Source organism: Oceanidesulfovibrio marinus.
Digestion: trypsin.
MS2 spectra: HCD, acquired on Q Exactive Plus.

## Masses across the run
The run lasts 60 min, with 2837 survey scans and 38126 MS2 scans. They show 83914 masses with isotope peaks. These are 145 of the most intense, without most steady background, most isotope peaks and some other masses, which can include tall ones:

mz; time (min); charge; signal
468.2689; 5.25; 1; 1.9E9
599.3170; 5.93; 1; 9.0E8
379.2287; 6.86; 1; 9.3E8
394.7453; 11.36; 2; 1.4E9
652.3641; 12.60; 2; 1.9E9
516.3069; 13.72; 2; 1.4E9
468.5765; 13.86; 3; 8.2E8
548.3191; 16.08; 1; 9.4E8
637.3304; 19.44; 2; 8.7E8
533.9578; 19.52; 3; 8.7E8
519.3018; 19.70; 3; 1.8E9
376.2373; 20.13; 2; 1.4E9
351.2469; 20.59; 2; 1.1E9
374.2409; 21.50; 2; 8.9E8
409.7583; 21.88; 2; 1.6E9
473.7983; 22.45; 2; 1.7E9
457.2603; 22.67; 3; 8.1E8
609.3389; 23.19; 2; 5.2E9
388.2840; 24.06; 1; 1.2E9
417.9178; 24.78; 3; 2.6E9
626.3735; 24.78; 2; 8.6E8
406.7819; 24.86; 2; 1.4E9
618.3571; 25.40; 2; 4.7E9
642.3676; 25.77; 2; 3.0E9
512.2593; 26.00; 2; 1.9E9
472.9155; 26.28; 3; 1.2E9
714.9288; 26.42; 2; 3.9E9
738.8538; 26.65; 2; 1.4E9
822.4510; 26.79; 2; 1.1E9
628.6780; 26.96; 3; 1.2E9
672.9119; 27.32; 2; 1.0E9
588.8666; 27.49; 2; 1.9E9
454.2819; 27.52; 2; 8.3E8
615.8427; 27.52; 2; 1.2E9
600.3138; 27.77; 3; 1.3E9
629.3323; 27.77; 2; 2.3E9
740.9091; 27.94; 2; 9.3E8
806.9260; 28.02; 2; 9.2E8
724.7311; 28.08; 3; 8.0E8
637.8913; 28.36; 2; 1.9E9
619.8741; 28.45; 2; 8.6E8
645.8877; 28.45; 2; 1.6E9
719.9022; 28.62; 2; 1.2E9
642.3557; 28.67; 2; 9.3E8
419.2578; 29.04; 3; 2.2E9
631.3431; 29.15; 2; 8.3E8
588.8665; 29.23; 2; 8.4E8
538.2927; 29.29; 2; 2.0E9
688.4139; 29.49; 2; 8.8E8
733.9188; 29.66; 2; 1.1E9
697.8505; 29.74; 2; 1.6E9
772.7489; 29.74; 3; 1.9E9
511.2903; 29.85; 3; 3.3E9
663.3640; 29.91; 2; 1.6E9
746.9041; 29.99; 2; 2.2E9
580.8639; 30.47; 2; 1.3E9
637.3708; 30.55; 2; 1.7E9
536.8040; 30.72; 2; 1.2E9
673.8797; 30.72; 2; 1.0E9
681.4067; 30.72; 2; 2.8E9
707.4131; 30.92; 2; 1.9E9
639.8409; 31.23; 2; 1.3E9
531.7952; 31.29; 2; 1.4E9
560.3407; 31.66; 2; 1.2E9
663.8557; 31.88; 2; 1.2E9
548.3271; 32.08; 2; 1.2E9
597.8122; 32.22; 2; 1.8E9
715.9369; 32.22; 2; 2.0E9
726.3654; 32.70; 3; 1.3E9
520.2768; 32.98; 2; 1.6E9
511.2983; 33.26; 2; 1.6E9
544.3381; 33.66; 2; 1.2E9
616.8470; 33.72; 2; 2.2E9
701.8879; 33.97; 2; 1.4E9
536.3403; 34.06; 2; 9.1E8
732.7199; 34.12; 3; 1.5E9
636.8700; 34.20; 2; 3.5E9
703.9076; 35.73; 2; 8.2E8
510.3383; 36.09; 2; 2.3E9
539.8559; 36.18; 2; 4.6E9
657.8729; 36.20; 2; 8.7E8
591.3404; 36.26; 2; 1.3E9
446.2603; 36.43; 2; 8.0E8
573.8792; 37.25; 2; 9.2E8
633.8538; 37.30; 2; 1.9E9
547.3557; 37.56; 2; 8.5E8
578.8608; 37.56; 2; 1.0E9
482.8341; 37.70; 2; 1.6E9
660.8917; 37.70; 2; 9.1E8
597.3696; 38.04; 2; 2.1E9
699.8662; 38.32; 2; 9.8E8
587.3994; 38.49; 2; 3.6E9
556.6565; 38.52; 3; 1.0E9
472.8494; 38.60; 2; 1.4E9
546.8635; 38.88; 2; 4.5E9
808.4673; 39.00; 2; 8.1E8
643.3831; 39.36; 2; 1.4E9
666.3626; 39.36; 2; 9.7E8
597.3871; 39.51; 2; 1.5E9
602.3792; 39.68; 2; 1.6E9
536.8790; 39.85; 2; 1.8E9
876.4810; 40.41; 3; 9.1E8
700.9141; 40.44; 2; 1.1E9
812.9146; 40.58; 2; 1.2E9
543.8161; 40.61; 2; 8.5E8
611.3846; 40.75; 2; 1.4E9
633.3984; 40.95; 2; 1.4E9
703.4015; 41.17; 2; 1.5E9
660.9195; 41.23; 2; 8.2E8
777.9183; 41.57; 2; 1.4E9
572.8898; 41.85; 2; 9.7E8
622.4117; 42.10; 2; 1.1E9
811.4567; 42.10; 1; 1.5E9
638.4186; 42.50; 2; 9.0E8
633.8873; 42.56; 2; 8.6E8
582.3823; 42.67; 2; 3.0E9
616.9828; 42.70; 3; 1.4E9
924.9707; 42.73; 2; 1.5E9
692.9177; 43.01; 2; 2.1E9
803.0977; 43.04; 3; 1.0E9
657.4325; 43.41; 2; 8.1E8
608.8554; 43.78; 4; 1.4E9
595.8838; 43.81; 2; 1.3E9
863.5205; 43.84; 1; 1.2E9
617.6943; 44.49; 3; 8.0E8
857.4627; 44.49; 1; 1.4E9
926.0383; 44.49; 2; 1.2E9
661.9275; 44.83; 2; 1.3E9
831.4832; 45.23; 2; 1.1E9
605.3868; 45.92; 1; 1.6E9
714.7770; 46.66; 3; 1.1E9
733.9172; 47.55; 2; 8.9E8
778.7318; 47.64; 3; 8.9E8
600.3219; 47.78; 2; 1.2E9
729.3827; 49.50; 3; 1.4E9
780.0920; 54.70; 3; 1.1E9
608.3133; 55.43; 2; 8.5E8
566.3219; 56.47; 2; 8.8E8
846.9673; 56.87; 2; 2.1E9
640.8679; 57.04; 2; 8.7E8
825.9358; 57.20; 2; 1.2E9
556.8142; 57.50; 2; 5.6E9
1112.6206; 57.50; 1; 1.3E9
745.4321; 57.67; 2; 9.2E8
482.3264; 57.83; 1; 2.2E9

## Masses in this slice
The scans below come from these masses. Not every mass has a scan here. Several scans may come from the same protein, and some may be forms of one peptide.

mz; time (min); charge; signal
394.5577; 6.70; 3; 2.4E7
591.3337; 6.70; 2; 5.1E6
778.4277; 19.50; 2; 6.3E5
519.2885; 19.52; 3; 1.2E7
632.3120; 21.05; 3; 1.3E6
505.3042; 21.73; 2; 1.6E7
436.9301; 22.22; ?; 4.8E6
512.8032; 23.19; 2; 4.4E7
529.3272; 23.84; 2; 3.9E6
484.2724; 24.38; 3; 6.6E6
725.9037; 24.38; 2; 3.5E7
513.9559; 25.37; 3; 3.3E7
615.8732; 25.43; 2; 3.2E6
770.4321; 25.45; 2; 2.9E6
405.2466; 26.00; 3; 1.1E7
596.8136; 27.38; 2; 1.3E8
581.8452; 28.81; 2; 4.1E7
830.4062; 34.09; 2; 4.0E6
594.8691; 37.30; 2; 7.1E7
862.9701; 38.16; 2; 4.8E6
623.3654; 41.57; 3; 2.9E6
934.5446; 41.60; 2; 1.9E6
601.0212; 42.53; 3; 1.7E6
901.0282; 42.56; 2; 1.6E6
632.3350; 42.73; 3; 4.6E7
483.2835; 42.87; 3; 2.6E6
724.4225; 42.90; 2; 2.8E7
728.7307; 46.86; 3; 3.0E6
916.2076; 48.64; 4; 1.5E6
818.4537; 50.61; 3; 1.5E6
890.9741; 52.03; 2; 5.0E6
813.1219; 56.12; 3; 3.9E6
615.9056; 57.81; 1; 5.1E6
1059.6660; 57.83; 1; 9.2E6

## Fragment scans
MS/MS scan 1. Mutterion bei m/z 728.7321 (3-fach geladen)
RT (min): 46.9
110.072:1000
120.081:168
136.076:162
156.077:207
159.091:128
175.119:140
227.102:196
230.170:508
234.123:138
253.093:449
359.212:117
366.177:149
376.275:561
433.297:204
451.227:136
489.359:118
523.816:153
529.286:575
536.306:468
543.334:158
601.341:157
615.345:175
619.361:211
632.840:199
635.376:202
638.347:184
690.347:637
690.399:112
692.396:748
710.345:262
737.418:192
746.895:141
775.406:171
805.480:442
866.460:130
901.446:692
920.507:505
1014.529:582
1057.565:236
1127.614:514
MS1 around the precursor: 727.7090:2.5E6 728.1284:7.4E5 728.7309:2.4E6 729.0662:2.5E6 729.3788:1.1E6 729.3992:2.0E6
First choice: (tmt)-EIEANDLIHDLGVC(cam)K(tmt)
Confidence in the match: 0.99
Protein: Aspartokinase (DQK91_06760, A0A6P1ZIJ9)
Ion assignments: {"Imm-H": 110.072, "whole tag": 230.170, "int HD": 253.093, "b1": 359.212, "int IHD": 366.177, "y1": 376.275, "y7++": 529.286, "y2": 536.306, "b3": 601.341, "b9++": 632.840, "y3": 635.376, "b10++": 690.347, "y4": 692.396, "b11++": 746.895, "b12++": 775.406, "y5": 805.480, "b6": 901.446, "y6": 920.507, "b7": 1014.529, "y7": 1057.565, "b8": 1127.614}

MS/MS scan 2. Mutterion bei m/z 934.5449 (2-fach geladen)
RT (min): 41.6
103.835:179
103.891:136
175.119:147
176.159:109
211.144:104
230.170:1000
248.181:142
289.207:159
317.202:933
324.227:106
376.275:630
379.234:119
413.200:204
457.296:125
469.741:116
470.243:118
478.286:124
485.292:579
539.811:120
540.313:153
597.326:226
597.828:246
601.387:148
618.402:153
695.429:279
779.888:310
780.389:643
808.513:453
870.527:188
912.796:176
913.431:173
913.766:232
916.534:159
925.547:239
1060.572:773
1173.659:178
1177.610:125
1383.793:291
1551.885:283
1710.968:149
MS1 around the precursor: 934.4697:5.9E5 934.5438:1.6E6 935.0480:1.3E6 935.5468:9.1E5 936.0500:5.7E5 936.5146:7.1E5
First choice: (tmt)-SPAPILPESELEK(tmt)
Confidence in the match: 0.99
Protein: Phosphoribosylamine--glycine ligase (purD, A0ABX6NHR4)
Ion assignments: {"int PI": 211.144, "whole tag": 230.170, "a1": 289.207, "b1": 317.202, "int PIL": 324.227, "y1": 376.275, "int PAPI": 379.234, "a3": 457.296, "b3": 485.292, "y3": 618.402, "b5": 695.429, "b6": 808.513, "y7": 1060.572, "y8": 1173.659, "y10": 1383.793, "y12": 1551.885}

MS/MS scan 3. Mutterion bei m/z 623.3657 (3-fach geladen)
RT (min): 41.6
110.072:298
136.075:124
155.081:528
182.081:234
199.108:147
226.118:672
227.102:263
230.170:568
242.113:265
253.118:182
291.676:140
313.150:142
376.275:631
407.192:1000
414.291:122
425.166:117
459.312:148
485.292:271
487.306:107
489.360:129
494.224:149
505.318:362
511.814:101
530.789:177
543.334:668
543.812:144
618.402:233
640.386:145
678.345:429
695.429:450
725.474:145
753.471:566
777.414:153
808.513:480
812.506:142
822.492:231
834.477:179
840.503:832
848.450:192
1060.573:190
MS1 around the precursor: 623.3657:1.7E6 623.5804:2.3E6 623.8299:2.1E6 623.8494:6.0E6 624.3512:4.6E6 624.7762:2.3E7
The same neutral mass as scan 2, in a different charge state and at about the same time. Shared peaks include that scan's b3, b5, b6, y1, y3 and y7.
First choice: (tmt)-SPAPILPESELEK(tmt)
Confidence in the match: 0.99
Protein: Phosphoribosylamine--glycine ligase (purD, A0ABX6NHR4)
Ion assignments: {"whole tag": 230.170, "y1": 376.275, "b3": 485.292, "y2-H2O": 487.306, "y2": 505.318, "y7++": 530.789, "y3": 618.402, "b5": 695.429, "b6": 808.513, "y5": 834.477, "y7": 1060.573}

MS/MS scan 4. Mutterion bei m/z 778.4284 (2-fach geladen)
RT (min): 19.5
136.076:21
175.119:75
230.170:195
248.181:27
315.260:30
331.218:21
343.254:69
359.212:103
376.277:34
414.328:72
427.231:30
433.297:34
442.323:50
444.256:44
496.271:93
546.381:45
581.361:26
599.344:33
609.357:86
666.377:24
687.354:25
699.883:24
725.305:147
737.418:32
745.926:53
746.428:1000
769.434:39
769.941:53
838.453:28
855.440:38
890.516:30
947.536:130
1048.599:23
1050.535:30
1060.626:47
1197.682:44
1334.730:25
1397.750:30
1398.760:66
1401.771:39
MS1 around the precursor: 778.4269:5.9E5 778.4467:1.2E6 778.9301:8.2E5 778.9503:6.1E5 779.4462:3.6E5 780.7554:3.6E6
First choice: (tmt)-LVM(ox)EHTGVPTAR
Confidence in the match: 0.90
Protein: Phosphoribosylamine--glycine ligase (purD, A0ABX6NHR4)
Ion assignments: {"y1": 175.119, "whole tag": 230.170, "a1": 315.260, "b1": 343.254, "a2": 414.328, "y4-NH3": 427.231, "b2": 442.323, "y4": 444.256, "precursor-CH4SO++": 746.428, "y8": 838.453, "b8-CH4SO": 1048.599, "y10-CH4SO": 1050.535}
Probably co-isolated: (tmt)-EHIGGGTELGK(tmt), 2+, precursor 778.45. Ions: y1 376.277, y2 433.297, b2 496.271, y3 546.381, b3 609.357, b4 666.377, y7 890.516, y8 947.536, y9 1060.626, y10 1197.682

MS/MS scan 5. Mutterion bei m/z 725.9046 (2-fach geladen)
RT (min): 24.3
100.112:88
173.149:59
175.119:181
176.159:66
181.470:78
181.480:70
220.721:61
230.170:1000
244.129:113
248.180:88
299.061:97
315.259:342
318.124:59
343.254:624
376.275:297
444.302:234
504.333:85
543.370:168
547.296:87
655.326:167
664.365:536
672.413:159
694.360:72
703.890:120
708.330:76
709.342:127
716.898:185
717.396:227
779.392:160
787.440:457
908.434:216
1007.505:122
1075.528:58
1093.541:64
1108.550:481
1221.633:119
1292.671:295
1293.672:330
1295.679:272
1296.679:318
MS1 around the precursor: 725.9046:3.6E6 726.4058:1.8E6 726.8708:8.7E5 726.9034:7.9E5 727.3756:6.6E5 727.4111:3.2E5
First choice: (tmt)-ITVEDC(cam)QK(tmt)
Confidence in the match: 0.99
Protein: DNA-directed RNA polymerase subunit omega (rpoZ, A0A6M4XF34)
Ion assignments: {"whole tag": 230.170, "a1": 315.259, "b1": 343.254, "y1": 376.275, "b2": 444.302, "y2": 504.333, "b3": 543.370, "y3": 664.365, "b4": 672.413, "precursor-H2O++": 716.898, "precursor-NH3++": 717.396, "y4": 779.392, "b5": 787.440, "y5": 908.434, "y6": 1007.505, "b7": 1075.528, "y7": 1108.550}

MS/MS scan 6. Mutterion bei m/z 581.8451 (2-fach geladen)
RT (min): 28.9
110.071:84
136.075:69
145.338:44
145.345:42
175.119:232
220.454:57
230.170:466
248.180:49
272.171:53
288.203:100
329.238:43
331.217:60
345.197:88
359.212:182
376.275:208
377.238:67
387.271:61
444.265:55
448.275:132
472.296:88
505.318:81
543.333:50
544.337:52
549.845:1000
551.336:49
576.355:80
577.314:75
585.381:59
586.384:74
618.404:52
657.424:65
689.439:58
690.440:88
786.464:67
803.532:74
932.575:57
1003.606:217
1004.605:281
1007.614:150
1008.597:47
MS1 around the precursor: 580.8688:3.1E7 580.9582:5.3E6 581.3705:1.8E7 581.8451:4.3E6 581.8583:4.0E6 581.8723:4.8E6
First choice: (tmt)-VSVIGVGM(ox)R
Confidence in the match: 0.90
Protein: Aspartokinase (DQK91_06760, A0A6P1ZIJ9)
Ion assignments: {"y1": 175.119, "whole tag": 230.170, "b1": 329.238, "precursor-CH4SO++": 549.845}

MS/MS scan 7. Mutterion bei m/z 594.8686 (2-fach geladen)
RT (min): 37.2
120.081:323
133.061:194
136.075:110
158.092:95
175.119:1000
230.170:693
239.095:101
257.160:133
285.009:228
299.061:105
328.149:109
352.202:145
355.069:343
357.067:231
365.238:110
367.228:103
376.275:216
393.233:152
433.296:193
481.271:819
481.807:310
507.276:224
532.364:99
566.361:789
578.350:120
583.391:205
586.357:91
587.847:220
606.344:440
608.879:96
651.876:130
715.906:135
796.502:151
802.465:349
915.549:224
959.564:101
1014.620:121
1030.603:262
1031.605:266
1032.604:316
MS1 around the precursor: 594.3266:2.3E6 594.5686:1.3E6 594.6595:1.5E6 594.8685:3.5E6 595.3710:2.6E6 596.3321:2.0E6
First choice: (tmt)-YNVPVLVR
Confidence in the match: 0.99
Protein: Aspartokinase (DQK91_06760, A0A6P1ZIJ9)
Ion assignments: {"Imm-Y": 136.075, "y1-NH3": 158.092, "y1": 175.119, "whole tag": 230.170, "y2-NH3": 257.160, "a1": 365.238, "b1": 393.233, "b2": 507.276, "y5-NH3": 566.361, "a3": 578.350, "y5": 583.391, "precursor-NH3++": 586.357, "b3": 606.344, "y7": 796.502, "b5": 802.465, "b6": 915.549, "b7": 1014.620}

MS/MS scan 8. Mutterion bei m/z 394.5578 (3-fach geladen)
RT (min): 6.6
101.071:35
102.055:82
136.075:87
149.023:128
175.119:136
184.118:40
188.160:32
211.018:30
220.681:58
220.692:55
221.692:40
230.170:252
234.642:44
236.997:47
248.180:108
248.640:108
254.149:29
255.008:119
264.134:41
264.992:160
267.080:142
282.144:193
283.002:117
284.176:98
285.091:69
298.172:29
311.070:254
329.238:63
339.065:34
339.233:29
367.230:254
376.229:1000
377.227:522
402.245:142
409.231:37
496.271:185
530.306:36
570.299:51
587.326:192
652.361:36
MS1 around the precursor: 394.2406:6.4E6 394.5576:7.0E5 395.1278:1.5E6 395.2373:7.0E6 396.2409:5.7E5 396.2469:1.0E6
First choice: (tmt)-HEVGQGAVR
Confidence in the match: 0.99
Protein: Hydrogenase expression/formation protein HypE (hypE, A0ABX6NI24)
Ion assignments: {"Imm-Q": 101.071, "Imm-E": 102.055, "y1": 175.119, "b1++": 184.118, "whole tag": 230.170, "b2++": 248.640, "b3++": 298.172, "a1": 339.233, "b1": 367.230, "y4": 402.245, "b2": 496.271, "y5": 530.306, "y6-NH3": 570.299, "y6": 587.326, "b4": 652.361}

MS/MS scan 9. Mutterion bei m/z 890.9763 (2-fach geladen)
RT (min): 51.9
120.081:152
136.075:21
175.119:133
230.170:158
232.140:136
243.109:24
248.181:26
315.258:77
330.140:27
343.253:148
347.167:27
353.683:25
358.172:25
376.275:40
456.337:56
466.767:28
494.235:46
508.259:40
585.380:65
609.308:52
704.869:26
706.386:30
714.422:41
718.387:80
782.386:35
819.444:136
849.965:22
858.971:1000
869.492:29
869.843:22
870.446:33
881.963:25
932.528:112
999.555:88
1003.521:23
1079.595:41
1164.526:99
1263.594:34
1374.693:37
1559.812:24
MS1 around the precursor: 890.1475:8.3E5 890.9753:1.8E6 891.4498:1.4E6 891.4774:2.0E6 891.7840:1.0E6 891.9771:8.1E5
First choice: (tmt)-ILEEGLDM(ox)AFLER
Confidence in the match: 0.99
Protein: Hydrogenase expression/formation protein HypE (hypE, A0ABX6NI24)
Ion assignments: {"Imm-F": 120.081, "y1": 175.119, "whole tag": 230.170, "a1": 315.258, "b1": 343.253, "b2": 456.337, "b3": 585.380, "b4": 714.422, "y6-CH4SO": 718.387, "y6": 782.386, "precursor-CH4SO++": 858.971, "precursor-H2O++": 881.963, "b7": 999.555, "y9-CH4SO": 1003.521, "y12-CH4SO": 1374.693}

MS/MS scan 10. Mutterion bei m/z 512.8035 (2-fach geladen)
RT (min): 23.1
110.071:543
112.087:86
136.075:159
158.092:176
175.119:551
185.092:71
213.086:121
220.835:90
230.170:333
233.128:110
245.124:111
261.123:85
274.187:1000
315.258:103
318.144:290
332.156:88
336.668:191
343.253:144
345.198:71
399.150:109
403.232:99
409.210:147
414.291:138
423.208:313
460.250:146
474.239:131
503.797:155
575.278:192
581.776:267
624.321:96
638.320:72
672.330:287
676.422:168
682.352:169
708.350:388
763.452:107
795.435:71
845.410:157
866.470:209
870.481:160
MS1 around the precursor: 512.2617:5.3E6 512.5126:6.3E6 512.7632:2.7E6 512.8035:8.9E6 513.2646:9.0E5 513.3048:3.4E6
First choice: (tmt)-LAVYSSR
Confidence in the match: 0.99
Protein: Uncharacterized protein (E8L03_20360, A0ABX6NNC2)
Ion assignments: {"Imm-R-NH3": 112.087, "Imm-Y": 136.075, "y1-NH3": 158.092, "y1": 175.119, "whole tag": 230.170, "y2-NH3": 245.124, "a1": 315.258, "y3-NH3": 332.156, "b1": 343.253, "b2": 414.291, "precursor-H2O++": 503.797, "b4": 676.422, "y6": 682.352, "b5": 763.452}
Probably co-isolated: (tmt)-DEPHHPYGLVPDADVR, 4+, precursor 512.26. Ions: y2 274.187, y4 460.250, b2 474.239, y5 575.278, y6 672.330, b4 708.350, b5 845.410

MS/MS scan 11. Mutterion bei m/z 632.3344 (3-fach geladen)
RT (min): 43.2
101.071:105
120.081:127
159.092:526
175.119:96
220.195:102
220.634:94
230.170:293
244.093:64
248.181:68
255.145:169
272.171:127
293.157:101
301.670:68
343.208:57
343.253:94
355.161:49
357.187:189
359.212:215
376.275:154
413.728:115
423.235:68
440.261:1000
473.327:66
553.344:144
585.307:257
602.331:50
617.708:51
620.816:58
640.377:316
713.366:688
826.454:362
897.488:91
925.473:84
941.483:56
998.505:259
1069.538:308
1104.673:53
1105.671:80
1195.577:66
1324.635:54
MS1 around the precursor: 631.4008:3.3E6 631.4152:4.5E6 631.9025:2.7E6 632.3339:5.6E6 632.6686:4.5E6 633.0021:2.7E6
First choice: (tmt)-EPEQLAGDWSIPAPR
Confidence in the match: 0.99
Protein: Uncharacterized protein (E8L03_20360, A0ABX6NNC2)
Ion assignments: {"Imm-Q": 101.071, "Imm-W": 159.092, "y1": 175.119, "y4++": 220.634, "whole tag": 230.170, "int AGD": 244.093, "y2-NH3": 255.145, "y2": 272.171, "y3": 343.208, "int PEQ": 355.161, "b1": 359.212, "y7++": 413.728, "y4-NH3": 423.235, "y4": 440.261, "y5": 553.344, "b3": 585.307, "y6": 640.377, "b4": 713.366, "b5": 826.454, "b6": 897.488, "y8": 941.483, "y9": 998.505, "b8": 1069.538, "b10-H2O": 1324.635}

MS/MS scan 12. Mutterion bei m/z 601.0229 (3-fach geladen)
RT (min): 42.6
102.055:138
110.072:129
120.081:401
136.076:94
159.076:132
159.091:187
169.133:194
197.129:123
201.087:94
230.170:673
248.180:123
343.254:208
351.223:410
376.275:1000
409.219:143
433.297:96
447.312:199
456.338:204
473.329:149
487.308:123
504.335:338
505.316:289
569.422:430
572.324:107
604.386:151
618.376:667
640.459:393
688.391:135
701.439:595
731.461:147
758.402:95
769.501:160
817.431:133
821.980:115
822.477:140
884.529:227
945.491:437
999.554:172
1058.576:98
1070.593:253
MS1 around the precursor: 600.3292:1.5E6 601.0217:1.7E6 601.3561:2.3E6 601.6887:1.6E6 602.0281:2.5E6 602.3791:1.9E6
First choice: (tmt)-ILLAEDN(deam)AINQK(tmt)
Confidence in the match: 0.90
Protein: histidine kinase (E8L03_18390, A0ABX6NKW9)
Ion assignments: {"Imm-E": 102.055, "int AE": 201.087, "whole tag": 230.170, "b1": 343.254, "y1": 376.275, "b2": 456.338, "y2-NH3": 487.308, "y2": 504.335, "b3": 569.422, "y3": 618.376, "b4": 640.459, "y4": 731.461, "b5": 769.501, "b6": 884.529, "b7": 999.554, "b8": 1070.593}

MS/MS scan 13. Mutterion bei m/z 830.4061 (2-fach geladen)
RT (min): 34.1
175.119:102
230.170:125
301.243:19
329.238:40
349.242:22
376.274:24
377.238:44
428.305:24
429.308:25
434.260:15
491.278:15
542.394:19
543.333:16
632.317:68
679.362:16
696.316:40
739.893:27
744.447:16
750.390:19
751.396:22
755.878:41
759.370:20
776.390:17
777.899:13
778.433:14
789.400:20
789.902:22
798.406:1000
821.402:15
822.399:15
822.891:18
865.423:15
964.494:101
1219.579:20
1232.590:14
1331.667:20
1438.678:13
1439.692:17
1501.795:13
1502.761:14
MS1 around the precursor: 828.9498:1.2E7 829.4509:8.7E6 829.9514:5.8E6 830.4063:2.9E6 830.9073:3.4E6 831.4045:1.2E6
First choice: (tmt)-FGGTSVADLTC(cam)M(ox)R
Confidence in the match: 0.99
Protein: Aspartokinase (DQK91_06760, A0A6P1ZIJ9)
Ion assignments: {"y1": 175.119, "whole tag": 230.170, "a1": 349.242, "b1": 377.238, "b2": 434.260, "b3": 491.278, "y5-CH4SO": 632.317, "b5": 679.362, "y5": 696.316, "b6": 778.433, "precursor-CH4SO++": 798.406, "precursor-H2O++": 821.402, "b8": 964.494, "y12-CH4SO": 1219.579}

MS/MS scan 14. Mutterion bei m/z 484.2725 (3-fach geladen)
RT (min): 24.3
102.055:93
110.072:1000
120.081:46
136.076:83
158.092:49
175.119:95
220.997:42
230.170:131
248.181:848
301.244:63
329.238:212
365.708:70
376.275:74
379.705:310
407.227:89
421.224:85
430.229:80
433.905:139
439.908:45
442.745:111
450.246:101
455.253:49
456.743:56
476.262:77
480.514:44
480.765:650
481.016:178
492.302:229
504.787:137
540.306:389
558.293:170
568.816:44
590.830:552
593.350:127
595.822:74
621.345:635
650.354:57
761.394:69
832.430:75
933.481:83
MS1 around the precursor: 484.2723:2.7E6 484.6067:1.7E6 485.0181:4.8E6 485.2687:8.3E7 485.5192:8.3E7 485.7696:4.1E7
First choice: (tmt)-ITVEDC(cam)QK(tmt)
Confidence in the match: 0.60
Protein: DNA-directed RNA polymerase subunit omega (rpoZ, A0A6M4XF34), if the peptide is right
Ion assignments: {"Imm-E": 102.055, "whole tag": 230.170, "y1": 376.275, "y4-H2O": 761.394}

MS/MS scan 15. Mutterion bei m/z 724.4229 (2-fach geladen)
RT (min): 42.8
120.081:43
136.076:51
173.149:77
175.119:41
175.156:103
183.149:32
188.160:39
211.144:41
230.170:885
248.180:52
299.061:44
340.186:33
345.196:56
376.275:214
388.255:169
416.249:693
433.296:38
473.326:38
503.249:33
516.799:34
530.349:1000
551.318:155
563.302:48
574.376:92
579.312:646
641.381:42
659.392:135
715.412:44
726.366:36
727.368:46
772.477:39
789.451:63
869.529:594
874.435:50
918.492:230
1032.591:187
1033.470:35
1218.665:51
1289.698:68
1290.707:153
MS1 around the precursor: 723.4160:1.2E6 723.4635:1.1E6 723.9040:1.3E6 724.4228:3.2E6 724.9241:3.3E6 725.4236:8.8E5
First choice: (tmt)-WYPLEPGK(tmt)
Confidence in the match: 0.99
Protein: Uncharacterized protein (E8L03_20360, A0ABX6NNC2)
Ion assignments: {"Imm-Y": 136.076, "int PL-CO": 183.149, "int PL": 211.144, "whole tag": 230.170, "int PLE": 340.186, "y1": 376.275, "a1": 388.255, "b1": 416.249, "y2": 433.296, "int YPLE": 503.249, "y7++": 516.799, "y3": 530.349, "a2": 551.318, "b2": 579.312, "y4-H2O": 641.381, "y4": 659.392, "precursor-H2O++": 715.412, "y5": 772.477, "b4": 789.451, "y6": 869.529, "b5": 918.492, "y7": 1032.591}

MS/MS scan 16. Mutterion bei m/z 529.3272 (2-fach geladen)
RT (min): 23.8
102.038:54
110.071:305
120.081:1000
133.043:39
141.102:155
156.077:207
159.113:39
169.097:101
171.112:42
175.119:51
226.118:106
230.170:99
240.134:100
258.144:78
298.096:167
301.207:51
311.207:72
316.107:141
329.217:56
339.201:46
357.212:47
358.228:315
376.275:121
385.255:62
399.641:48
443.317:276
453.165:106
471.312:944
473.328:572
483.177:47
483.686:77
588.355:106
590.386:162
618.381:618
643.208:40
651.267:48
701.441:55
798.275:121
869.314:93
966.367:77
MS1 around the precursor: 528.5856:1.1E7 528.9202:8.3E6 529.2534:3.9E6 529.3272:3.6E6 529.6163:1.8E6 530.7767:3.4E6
First choice: IGSVIDPK(tmt)
Confidence in the match: 0.99
Protein: Hydrogenase expression/formation protein HypE (hypE, A0ABX6NI24)
Ion assignments: {"b2": 171.112, "whole tag": 230.170, "b3-H2O": 240.134, "b3": 258.144, "a4": 329.217, "b4-H2O": 339.201, "b4": 357.212, "y1": 376.275, "y2": 473.328, "y3": 588.355, "y4": 701.441}

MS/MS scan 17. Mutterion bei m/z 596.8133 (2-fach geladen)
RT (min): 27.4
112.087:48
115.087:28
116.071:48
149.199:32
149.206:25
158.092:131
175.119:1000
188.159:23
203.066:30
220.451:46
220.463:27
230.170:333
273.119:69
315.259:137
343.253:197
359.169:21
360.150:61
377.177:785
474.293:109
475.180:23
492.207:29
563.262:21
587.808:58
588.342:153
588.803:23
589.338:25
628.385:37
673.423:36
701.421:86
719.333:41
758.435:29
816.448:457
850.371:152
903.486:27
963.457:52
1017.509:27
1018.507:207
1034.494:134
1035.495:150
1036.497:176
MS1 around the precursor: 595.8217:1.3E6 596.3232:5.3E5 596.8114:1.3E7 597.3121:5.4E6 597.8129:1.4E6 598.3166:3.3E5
First choice: (tmt)-IMNIDSDR
Confidence in the match: 0.99
Protein: Aspartokinase (DQK91_06760, A0A6P1ZIJ9)
Ion assignments: {"Imm-R-NH3": 112.087, "y1-NH3": 158.092, "y1": 175.119, "int DS": 203.066, "whole tag": 230.170, "y2-NH3": 273.119, "a1": 315.259, "b1": 343.253, "y3-H2O": 359.169, "y3-NH3": 360.150, "y3": 377.177, "b2": 474.293, "y4-NH3": 475.180, "y4": 492.207, "precursor-H2O++": 587.808, "b3": 588.342, "a4": 673.423, "b4": 701.421, "y6": 719.333, "b5": 816.448, "y7": 850.371, "b6": 903.486, "b7": 1018.507}

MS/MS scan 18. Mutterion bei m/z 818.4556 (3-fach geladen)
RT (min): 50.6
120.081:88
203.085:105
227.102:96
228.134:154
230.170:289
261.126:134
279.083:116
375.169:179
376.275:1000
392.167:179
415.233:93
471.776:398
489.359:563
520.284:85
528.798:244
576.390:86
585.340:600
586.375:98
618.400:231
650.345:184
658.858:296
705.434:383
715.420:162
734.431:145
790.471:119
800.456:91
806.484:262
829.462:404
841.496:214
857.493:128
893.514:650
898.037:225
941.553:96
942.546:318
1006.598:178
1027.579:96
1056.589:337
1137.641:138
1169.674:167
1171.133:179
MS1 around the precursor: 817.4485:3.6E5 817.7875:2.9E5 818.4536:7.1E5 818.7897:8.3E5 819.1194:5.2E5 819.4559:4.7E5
First choice: (tmt)-ALTAENINIM(ox)MISTSEIK(tmt)
Confidence in the match: 0.98
Protein: Aspartokinase (DQK91_06760, A0A6P1ZIJ9)
Ion assignments: {"int NI": 228.134, "whole tag": 230.170, "int IM(ox)": 261.126, "int M(ox)M": 279.083, "int NIM(ox)": 375.169, "y1": 376.275, "int IM(ox)M": 392.167, "y2": 489.359, "b4": 586.375, "y3": 618.400, "y4": 705.434, "b5": 715.420, "y5": 806.484, "b6": 829.462, "y6": 893.514, "b7": 942.546, "y7": 1006.598, "b8": 1056.589, "y8": 1137.641, "b9": 1169.674}

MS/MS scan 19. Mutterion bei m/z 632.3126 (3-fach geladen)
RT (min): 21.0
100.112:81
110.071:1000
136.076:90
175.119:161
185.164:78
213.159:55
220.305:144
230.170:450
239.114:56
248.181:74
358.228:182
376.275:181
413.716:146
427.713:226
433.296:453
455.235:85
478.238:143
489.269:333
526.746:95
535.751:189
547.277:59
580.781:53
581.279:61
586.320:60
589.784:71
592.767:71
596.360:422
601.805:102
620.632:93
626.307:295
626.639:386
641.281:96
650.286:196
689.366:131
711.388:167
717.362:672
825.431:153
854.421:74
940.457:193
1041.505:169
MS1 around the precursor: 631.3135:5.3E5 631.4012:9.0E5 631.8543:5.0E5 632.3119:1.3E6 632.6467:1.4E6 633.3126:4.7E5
First choice: (tmt)-QMPMHTDNDYGK(tmt)
Confidence in the match: 0.99
Protein: Aspartokinase (DQK91_06760, A0A6P1ZIJ9)
Ion assignments: {"Imm-H": 110.071, "Imm-Y": 136.076, "whole tag": 230.170, "int HT": 239.114, "b1": 358.228, "y1": 376.275, "b5++": 427.713, "y2": 433.296, "b6++": 478.238, "b2": 489.269, "b7-H2O++": 526.746, "b7++": 535.751, "y8-H2O++": 580.781, "y8-H2O++ 13C": 581.279, "b3": 586.320, "y8++": 589.784, "b8++": 592.767, "y3": 596.360, "precursor-H2O+++": 626.307, "precursor-NH3+++": 626.639, "b9-H2O++": 641.281, "b9++": 650.286, "a4": 689.366, "y4": 711.388, "b4": 717.362, "y5": 825.431, "b5": 854.421, "y6": 940.457, "y7": 1041.505}

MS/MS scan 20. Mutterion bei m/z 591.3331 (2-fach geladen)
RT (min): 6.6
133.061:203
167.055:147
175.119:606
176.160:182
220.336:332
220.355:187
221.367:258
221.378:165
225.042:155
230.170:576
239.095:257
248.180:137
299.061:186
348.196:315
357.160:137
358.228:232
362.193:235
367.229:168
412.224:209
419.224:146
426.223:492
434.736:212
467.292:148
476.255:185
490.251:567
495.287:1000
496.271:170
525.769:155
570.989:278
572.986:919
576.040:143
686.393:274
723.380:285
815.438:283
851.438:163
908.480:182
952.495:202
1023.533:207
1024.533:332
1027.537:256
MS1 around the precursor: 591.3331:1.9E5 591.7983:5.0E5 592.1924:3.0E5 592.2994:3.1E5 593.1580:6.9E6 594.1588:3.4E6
Same neutral mass as scan 8, at another charge and at about the same time. The peaks in common include scan 8's b1, b2 and y1.
First choice: (tmt)-HEVGQGAVR
Confidence in the match: 0.98
Protein: Hydrogenase expression/formation protein HypE (hypE, A0ABX6NI24)
Ion assignments: {"y1": 175.119, "whole tag": 230.170, "b1": 367.229, "b6++": 419.224, "b2": 496.271, "y7": 686.393, "y8": 815.438, "b7": 908.480}

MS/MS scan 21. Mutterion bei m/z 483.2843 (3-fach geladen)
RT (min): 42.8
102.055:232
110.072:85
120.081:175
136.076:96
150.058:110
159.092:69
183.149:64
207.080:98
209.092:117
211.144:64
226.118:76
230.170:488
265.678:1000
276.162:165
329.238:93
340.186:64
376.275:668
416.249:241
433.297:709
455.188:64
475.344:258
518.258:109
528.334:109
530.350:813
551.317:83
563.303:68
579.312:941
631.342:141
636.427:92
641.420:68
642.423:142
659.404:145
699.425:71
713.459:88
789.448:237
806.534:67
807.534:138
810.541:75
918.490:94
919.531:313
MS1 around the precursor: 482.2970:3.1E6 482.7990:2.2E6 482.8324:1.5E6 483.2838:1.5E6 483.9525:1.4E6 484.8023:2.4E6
Same neutral mass as scan 15, in a different charge state and at about the same time. Shared peaks include scan 15's b1, b2, b4, b5, y1, y2 and y3.
First choice: (tmt)-WYPLEPGK(tmt)
Confidence in the match: 0.99
Protein: Uncharacterized protein (E8L03_20360, A0ABX6NNC2)
Ion assignments: {"Imm-E": 102.055, "Imm-Y": 136.076, "Imm-W": 159.092, "int PL-CO": 183.149, "int PL": 211.144, "whole tag": 230.170, "y3++": 265.678, "int PLE": 340.186, "y1": 376.275, "b1": 416.249, "y2": 433.297, "y3": 530.350, "a2": 551.317, "b2": 579.312, "b4": 789.448, "b5": 918.490}

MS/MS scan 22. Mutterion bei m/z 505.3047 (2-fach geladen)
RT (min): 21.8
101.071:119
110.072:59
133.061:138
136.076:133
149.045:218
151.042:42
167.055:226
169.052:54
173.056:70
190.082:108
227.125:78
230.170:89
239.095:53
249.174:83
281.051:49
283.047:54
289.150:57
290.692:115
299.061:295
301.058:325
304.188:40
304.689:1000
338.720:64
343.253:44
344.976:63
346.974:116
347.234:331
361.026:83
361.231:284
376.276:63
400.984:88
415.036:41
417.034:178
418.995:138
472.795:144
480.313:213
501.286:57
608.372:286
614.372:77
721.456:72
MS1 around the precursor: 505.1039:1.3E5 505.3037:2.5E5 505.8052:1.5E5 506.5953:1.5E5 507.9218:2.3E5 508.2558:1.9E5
First choice: (tmt)-IHQIVGN
Confidence in the match: 0.99
Protein: V-type ATP synthase beta chain (atpB, A0A6P1ZFP9)
Ion assignments: {"Imm-Q": 101.071, "Imm-H": 110.072, "y1": 133.061, "y2-NH3": 173.056, "y2": 190.082, "whole tag": 230.170, "y3": 289.150, "b1": 343.253, "b4++": 361.231, "b2": 480.313, "b3": 608.372, "b4": 721.456}

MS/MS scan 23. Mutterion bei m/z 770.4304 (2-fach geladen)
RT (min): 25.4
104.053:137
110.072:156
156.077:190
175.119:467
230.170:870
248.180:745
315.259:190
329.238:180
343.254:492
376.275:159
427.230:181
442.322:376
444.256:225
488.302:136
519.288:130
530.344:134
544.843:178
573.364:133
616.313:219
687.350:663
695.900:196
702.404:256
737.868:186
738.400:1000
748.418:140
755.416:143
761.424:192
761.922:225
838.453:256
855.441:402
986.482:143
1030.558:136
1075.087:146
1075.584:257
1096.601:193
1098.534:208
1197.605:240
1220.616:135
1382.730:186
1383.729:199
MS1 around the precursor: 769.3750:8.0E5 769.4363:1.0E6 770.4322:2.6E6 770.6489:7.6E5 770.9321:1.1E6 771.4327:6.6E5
Against scan 4, the neutral mass is about 16.00 Da lighter. The peaks in common include scan 4's b1, b2, y1, y4 and y8.
First choice: (tmt)-LVMEHTGVPTAR
Confidence in the match: 0.99
Protein: Phosphoribosylamine--glycine ligase (purD, A0ABX6NHR4)
Ion assignments: {"Imm-M": 104.053, "Imm-H": 110.072, "y1": 175.119, "whole tag": 230.170, "a1": 315.259, "b1": 343.254, "y4-NH3": 427.230, "b2": 442.322, "y4": 444.256, "b3": 573.364, "b4": 702.404, "precursor-H2O++": 761.424, "precursor-NH3++": 761.922, "y8": 838.453, "b8": 1096.601, "y10": 1098.534, "y11": 1197.605}

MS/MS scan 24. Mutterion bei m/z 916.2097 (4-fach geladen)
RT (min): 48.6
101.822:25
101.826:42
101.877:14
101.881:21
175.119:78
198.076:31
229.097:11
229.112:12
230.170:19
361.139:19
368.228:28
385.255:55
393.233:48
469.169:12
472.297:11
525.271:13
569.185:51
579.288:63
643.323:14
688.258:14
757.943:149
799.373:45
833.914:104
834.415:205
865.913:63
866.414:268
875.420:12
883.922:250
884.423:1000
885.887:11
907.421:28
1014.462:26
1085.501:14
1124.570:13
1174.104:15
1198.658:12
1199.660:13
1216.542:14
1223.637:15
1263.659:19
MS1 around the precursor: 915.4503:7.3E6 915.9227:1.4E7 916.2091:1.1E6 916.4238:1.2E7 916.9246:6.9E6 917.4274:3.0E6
First choice: (tmt)-LEPSMIAWK(tmt)PQTSC(cam)C(cam)VVMASQGYPGSYR
Confidence in the match: 0.90
Protein: Phosphoribosylamine--glycine ligase (purD, A0ABX6NHR4)
Ion assignments: {"y1": 175.119, "whole tag": 230.170, "b2": 472.297, "y5": 579.288, "b9++": 757.943, "y7": 799.373, "y9": 1014.462, "y10": 1085.501, "b15++": 1124.570, "b16++": 1174.104, "y11": 1216.542, "b17++": 1223.637}

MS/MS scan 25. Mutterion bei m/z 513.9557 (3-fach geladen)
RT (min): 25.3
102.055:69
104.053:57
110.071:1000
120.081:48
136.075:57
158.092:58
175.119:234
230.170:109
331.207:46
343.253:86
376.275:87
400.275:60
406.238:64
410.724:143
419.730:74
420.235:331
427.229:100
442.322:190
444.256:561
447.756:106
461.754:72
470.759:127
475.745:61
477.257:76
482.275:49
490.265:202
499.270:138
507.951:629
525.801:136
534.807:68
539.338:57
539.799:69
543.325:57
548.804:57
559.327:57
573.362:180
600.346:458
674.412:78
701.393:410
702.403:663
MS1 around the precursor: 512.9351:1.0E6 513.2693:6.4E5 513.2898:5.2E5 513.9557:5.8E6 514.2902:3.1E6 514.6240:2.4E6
Same neutral mass as scan 23, at another charge and at about the same time. Shared peaks include scan 23's b1, b2, b3, b4, y1 and y4.
First choice: (tmt)-LVMEHTGVPTAR
Confidence in the match: 0.99
Protein: Phosphoribosylamine--glycine ligase (purD, A0ABX6NHR4)
Ion assignments: {"Imm-E": 102.055, "Imm-M": 104.053, "Imm-H": 110.071, "y1-NH3": 158.092, "y1": 175.119, "whole tag": 230.170, "b1": 343.253, "y8-H2O++": 410.724, "y8++": 419.730, "b5++": 420.235, "y4-NH3": 427.229, "b2": 442.322, "y4": 444.256, "b6-H2O++": 461.754, "b6++": 470.759, "b7-H2O++": 490.265, "b7++": 499.270, "precursor-H2O+++": 507.951, "b8-H2O++": 539.799, "y5": 543.325, "b8++": 548.804, "b3": 573.362, "y6": 600.346, "a4": 674.412, "y7": 701.393, "b4": 702.403}

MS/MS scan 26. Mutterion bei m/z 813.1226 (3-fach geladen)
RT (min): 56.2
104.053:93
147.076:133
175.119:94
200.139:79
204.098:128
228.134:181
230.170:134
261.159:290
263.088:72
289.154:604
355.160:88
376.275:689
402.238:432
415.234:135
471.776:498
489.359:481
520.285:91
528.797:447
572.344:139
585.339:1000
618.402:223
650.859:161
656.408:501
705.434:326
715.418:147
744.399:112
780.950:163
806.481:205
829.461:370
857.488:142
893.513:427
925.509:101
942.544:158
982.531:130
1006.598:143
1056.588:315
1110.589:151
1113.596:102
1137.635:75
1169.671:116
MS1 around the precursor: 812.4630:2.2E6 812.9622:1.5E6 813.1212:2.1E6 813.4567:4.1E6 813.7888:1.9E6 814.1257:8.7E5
Relative to scan 18, this peptide measures about 16.00 Da lighter. The peaks in common include scan 18's y1, y2, y3, y4, y5, y6, y7 and y8.
First choice: (tmt)-ALTAENINIMMISTSEIK(tmt)
Confidence in the match: 0.99
Protein: Aspartokinase (DQK91_06760, A0A6P1ZIJ9)
Ion assignments: {"Imm-M": 104.053, "whole tag": 230.170, "y1": 376.275, "y2": 489.359, "y3": 618.402, "y4": 705.434, "b5": 715.418, "y5": 806.481, "b6": 829.461, "y6": 893.513, "b7": 942.544, "y7": 1006.598, "b8": 1056.588, "y8": 1137.635, "b9": 1169.671}

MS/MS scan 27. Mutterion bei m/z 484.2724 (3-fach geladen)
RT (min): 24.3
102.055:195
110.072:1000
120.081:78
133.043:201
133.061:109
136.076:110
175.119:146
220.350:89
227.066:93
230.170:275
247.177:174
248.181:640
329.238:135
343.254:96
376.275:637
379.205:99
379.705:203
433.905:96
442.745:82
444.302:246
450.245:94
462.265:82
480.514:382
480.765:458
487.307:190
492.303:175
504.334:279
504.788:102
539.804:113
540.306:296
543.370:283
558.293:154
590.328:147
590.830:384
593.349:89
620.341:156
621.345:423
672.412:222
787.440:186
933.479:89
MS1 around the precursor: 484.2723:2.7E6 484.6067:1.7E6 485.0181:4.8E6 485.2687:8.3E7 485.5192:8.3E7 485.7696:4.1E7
The same neutral mass as scan 5, in a different charge state and at about the same time. Recurring here: that scan's b1, b2, b3, b4, b5, y1 and y2.
First choice: (tmt)-ITVEDC(cam)QK(tmt)
Confidence in the match: 0.99
Protein: DNA-directed RNA polymerase subunit omega (rpoZ, A0A6M4XF34)
Ion assignments: {"Imm-E": 102.055, "Imm-C(cam)": 133.043, "whole tag": 230.170, "b1": 343.254, "y1": 376.275, "b2": 444.302, "y2-NH3": 487.307, "y2": 504.334, "b3": 543.370, "b4": 672.412, "b5": 787.440}

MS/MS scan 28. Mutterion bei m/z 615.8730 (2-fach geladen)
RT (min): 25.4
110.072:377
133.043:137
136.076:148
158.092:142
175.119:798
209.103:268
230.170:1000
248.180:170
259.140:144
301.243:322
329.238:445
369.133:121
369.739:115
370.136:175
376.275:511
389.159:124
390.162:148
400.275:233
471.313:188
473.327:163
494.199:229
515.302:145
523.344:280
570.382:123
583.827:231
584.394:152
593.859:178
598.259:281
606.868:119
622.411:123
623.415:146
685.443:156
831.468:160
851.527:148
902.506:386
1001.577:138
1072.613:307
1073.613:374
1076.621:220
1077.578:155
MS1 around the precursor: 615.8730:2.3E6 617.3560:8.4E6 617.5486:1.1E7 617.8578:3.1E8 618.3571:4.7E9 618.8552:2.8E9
First choice: (tmt)-VAALTAQATR
Confidence in the match: 0.99
Protein: Glycolate oxidase iron-sulfur subunit (DQK91_10960, A0A6P1ZHI5)
Ion assignments: {"y1-NH3": 158.092, "y1": 175.119, "whole tag": 230.170, "y2-NH3": 259.140, "a1": 301.243, "b1": 329.238, "b2": 400.275, "b3": 471.313, "b4": 584.394, "precursor-H2O++": 606.868, "b5": 685.443, "y8": 831.468, "y9": 902.506}

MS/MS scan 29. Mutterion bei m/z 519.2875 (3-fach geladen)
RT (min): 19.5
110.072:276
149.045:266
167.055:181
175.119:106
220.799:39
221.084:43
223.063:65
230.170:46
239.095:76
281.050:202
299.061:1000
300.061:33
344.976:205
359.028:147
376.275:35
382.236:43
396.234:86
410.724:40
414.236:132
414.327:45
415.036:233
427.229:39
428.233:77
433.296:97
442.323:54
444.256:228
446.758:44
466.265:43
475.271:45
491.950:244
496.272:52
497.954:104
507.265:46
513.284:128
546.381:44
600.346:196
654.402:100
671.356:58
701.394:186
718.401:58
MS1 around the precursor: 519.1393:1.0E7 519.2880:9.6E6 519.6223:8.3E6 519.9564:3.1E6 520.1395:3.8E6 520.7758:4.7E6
The same neutral mass as scan 4, at another charge and at about the same time. Recurring here: that scan's b2, y1 and y4.
First choice: (tmt)-LVM(ox)EHTGVPTAR
Confidence in the match: 0.99
Protein: Phosphoribosylamine--glycine ligase (purD, A0ABX6NHR4)
Ion assignments: {"Imm-H": 110.072, "y1": 175.119, "whole tag": 230.170, "y8-H2O++": 410.724, "a2": 414.327, "y4-NH3": 427.229, "b5++": 428.233, "b2": 442.323, "y4": 444.256, "precursor-CH4SO+++": 497.954, "b7++": 507.265, "precursor-H2O+++": 513.284, "y6": 600.346, "b4-CH4SO": 654.402, "y7": 701.394, "b4": 718.401}

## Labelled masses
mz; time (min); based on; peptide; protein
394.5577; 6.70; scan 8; (tmt)-HEVGQGAVR; hypE
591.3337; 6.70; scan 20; (tmt)-HEVGQGAVR; hypE
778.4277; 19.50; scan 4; (tmt)-LVM(ox)EHTGVPTAR; purD
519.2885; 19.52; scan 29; (tmt)-LVM(ox)EHTGVPTAR; purD
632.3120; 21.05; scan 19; (tmt)-QMPMHTDNDYGK(tmt); Aspartokinase (A0A6P1ZIJ9)
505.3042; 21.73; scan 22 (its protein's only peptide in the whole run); (tmt)-IHQIVGN; atpB (rests on one peptide)
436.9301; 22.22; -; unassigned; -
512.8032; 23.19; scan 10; (tmt)-LAVYSSR; Uncharacterized protein (A0ABX6NNC2)
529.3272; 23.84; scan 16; IGSVIDPK(tmt); hypE
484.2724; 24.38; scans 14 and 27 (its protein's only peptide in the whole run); (tmt)-ITVEDC(cam)QK(tmt); rpoZ (rests on one peptide)
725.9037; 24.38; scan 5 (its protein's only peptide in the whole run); (tmt)-ITVEDC(cam)QK(tmt); rpoZ (rests on one peptide)
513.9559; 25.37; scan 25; (tmt)-LVMEHTGVPTAR; purD
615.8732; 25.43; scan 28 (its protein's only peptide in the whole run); (tmt)-VAALTAQATR; Glycolate oxidase iron-sulfur subunit (A0A6P1ZHI5) (rests on one peptide)
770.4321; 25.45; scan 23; (tmt)-LVMEHTGVPTAR; purD
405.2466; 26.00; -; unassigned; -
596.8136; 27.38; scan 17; (tmt)-IMNIDSDR; Aspartokinase (A0A6P1ZIJ9)
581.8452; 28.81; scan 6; (tmt)-VSVIGVGM(ox)R; Aspartokinase (A0A6P1ZIJ9)
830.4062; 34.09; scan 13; (tmt)-FGGTSVADLTC(cam)M(ox)R; Aspartokinase (A0A6P1ZIJ9)
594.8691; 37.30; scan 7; (tmt)-YNVPVLVR; Aspartokinase (A0A6P1ZIJ9)
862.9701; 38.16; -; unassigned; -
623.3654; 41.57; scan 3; (tmt)-SPAPILPESELEK(tmt); purD
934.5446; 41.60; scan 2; (tmt)-SPAPILPESELEK(tmt); purD
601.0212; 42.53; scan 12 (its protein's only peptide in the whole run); (tmt)-ILLAEDN(deam)AINQK(tmt); histidine kinase (A0ABX6NKW9) (rests on one peptide)
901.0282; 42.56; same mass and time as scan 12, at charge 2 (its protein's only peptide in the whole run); (tmt)-ILLAEDN(deam)AINQK(tmt); histidine kinase (A0ABX6NKW9) (rests on one peptide)
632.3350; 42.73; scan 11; (tmt)-EPEQLAGDWSIPAPR; Uncharacterized protein (A0ABX6NNC2)
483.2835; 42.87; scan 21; (tmt)-WYPLEPGK(tmt); Uncharacterized protein (A0ABX6NNC2)
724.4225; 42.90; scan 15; (tmt)-WYPLEPGK(tmt); Uncharacterized protein (A0ABX6NNC2)
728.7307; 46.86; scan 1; (tmt)-EIEANDLIHDLGVC(cam)K(tmt); Aspartokinase (A0A6P1ZIJ9)
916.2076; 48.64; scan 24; (tmt)-LEPSMIAWK(tmt)PQTSC(cam)C(cam)VVMASQGYPGSYR; purD
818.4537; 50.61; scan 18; (tmt)-ALTAENINIM(ox)MISTSEIK(tmt); Aspartokinase (A0A6P1ZIJ9)
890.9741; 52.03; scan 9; (tmt)-ILEEGLDM(ox)AFLER; hypE
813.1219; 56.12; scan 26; (tmt)-ALTAENINIMMISTSEIK(tmt); Aspartokinase (A0A6P1ZIJ9)
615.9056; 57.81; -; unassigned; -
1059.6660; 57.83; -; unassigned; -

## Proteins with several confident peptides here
- Scans 1, 6, 7, 13, 17, 18, 19 and 26: 7 peptides of Aspartokinase (DQK91_06760, A0A6P1ZIJ9). These scans cover residues 8-20, 99-110, 113-120, 222-229, 327-350 and 362-379 of its 409 residues.
- Scans 2, 3, 4, 23, 24, 25 and 29: 3 peptides of Phosphoribosylamine--glycine ligase (purD, A0ABX6NHR4). These scans cover residues 108-119, 232-244 and 316-343 of its 423 residues.
- Scans 8, 9, 16 and 20: 3 peptides of Hydrogenase expression/formation protein HypE (hypE, A0ABX6NI24). These scans cover residues 96-108 and 292-308 of its 342 residues.
- Scans 10, 11, 15 and 21: 3 peptides of Uncharacterized protein (E8L03_20360, A0ABX6NNC2). These scans cover residues 67-81, 146-152 and 161-168 of its 246 residues.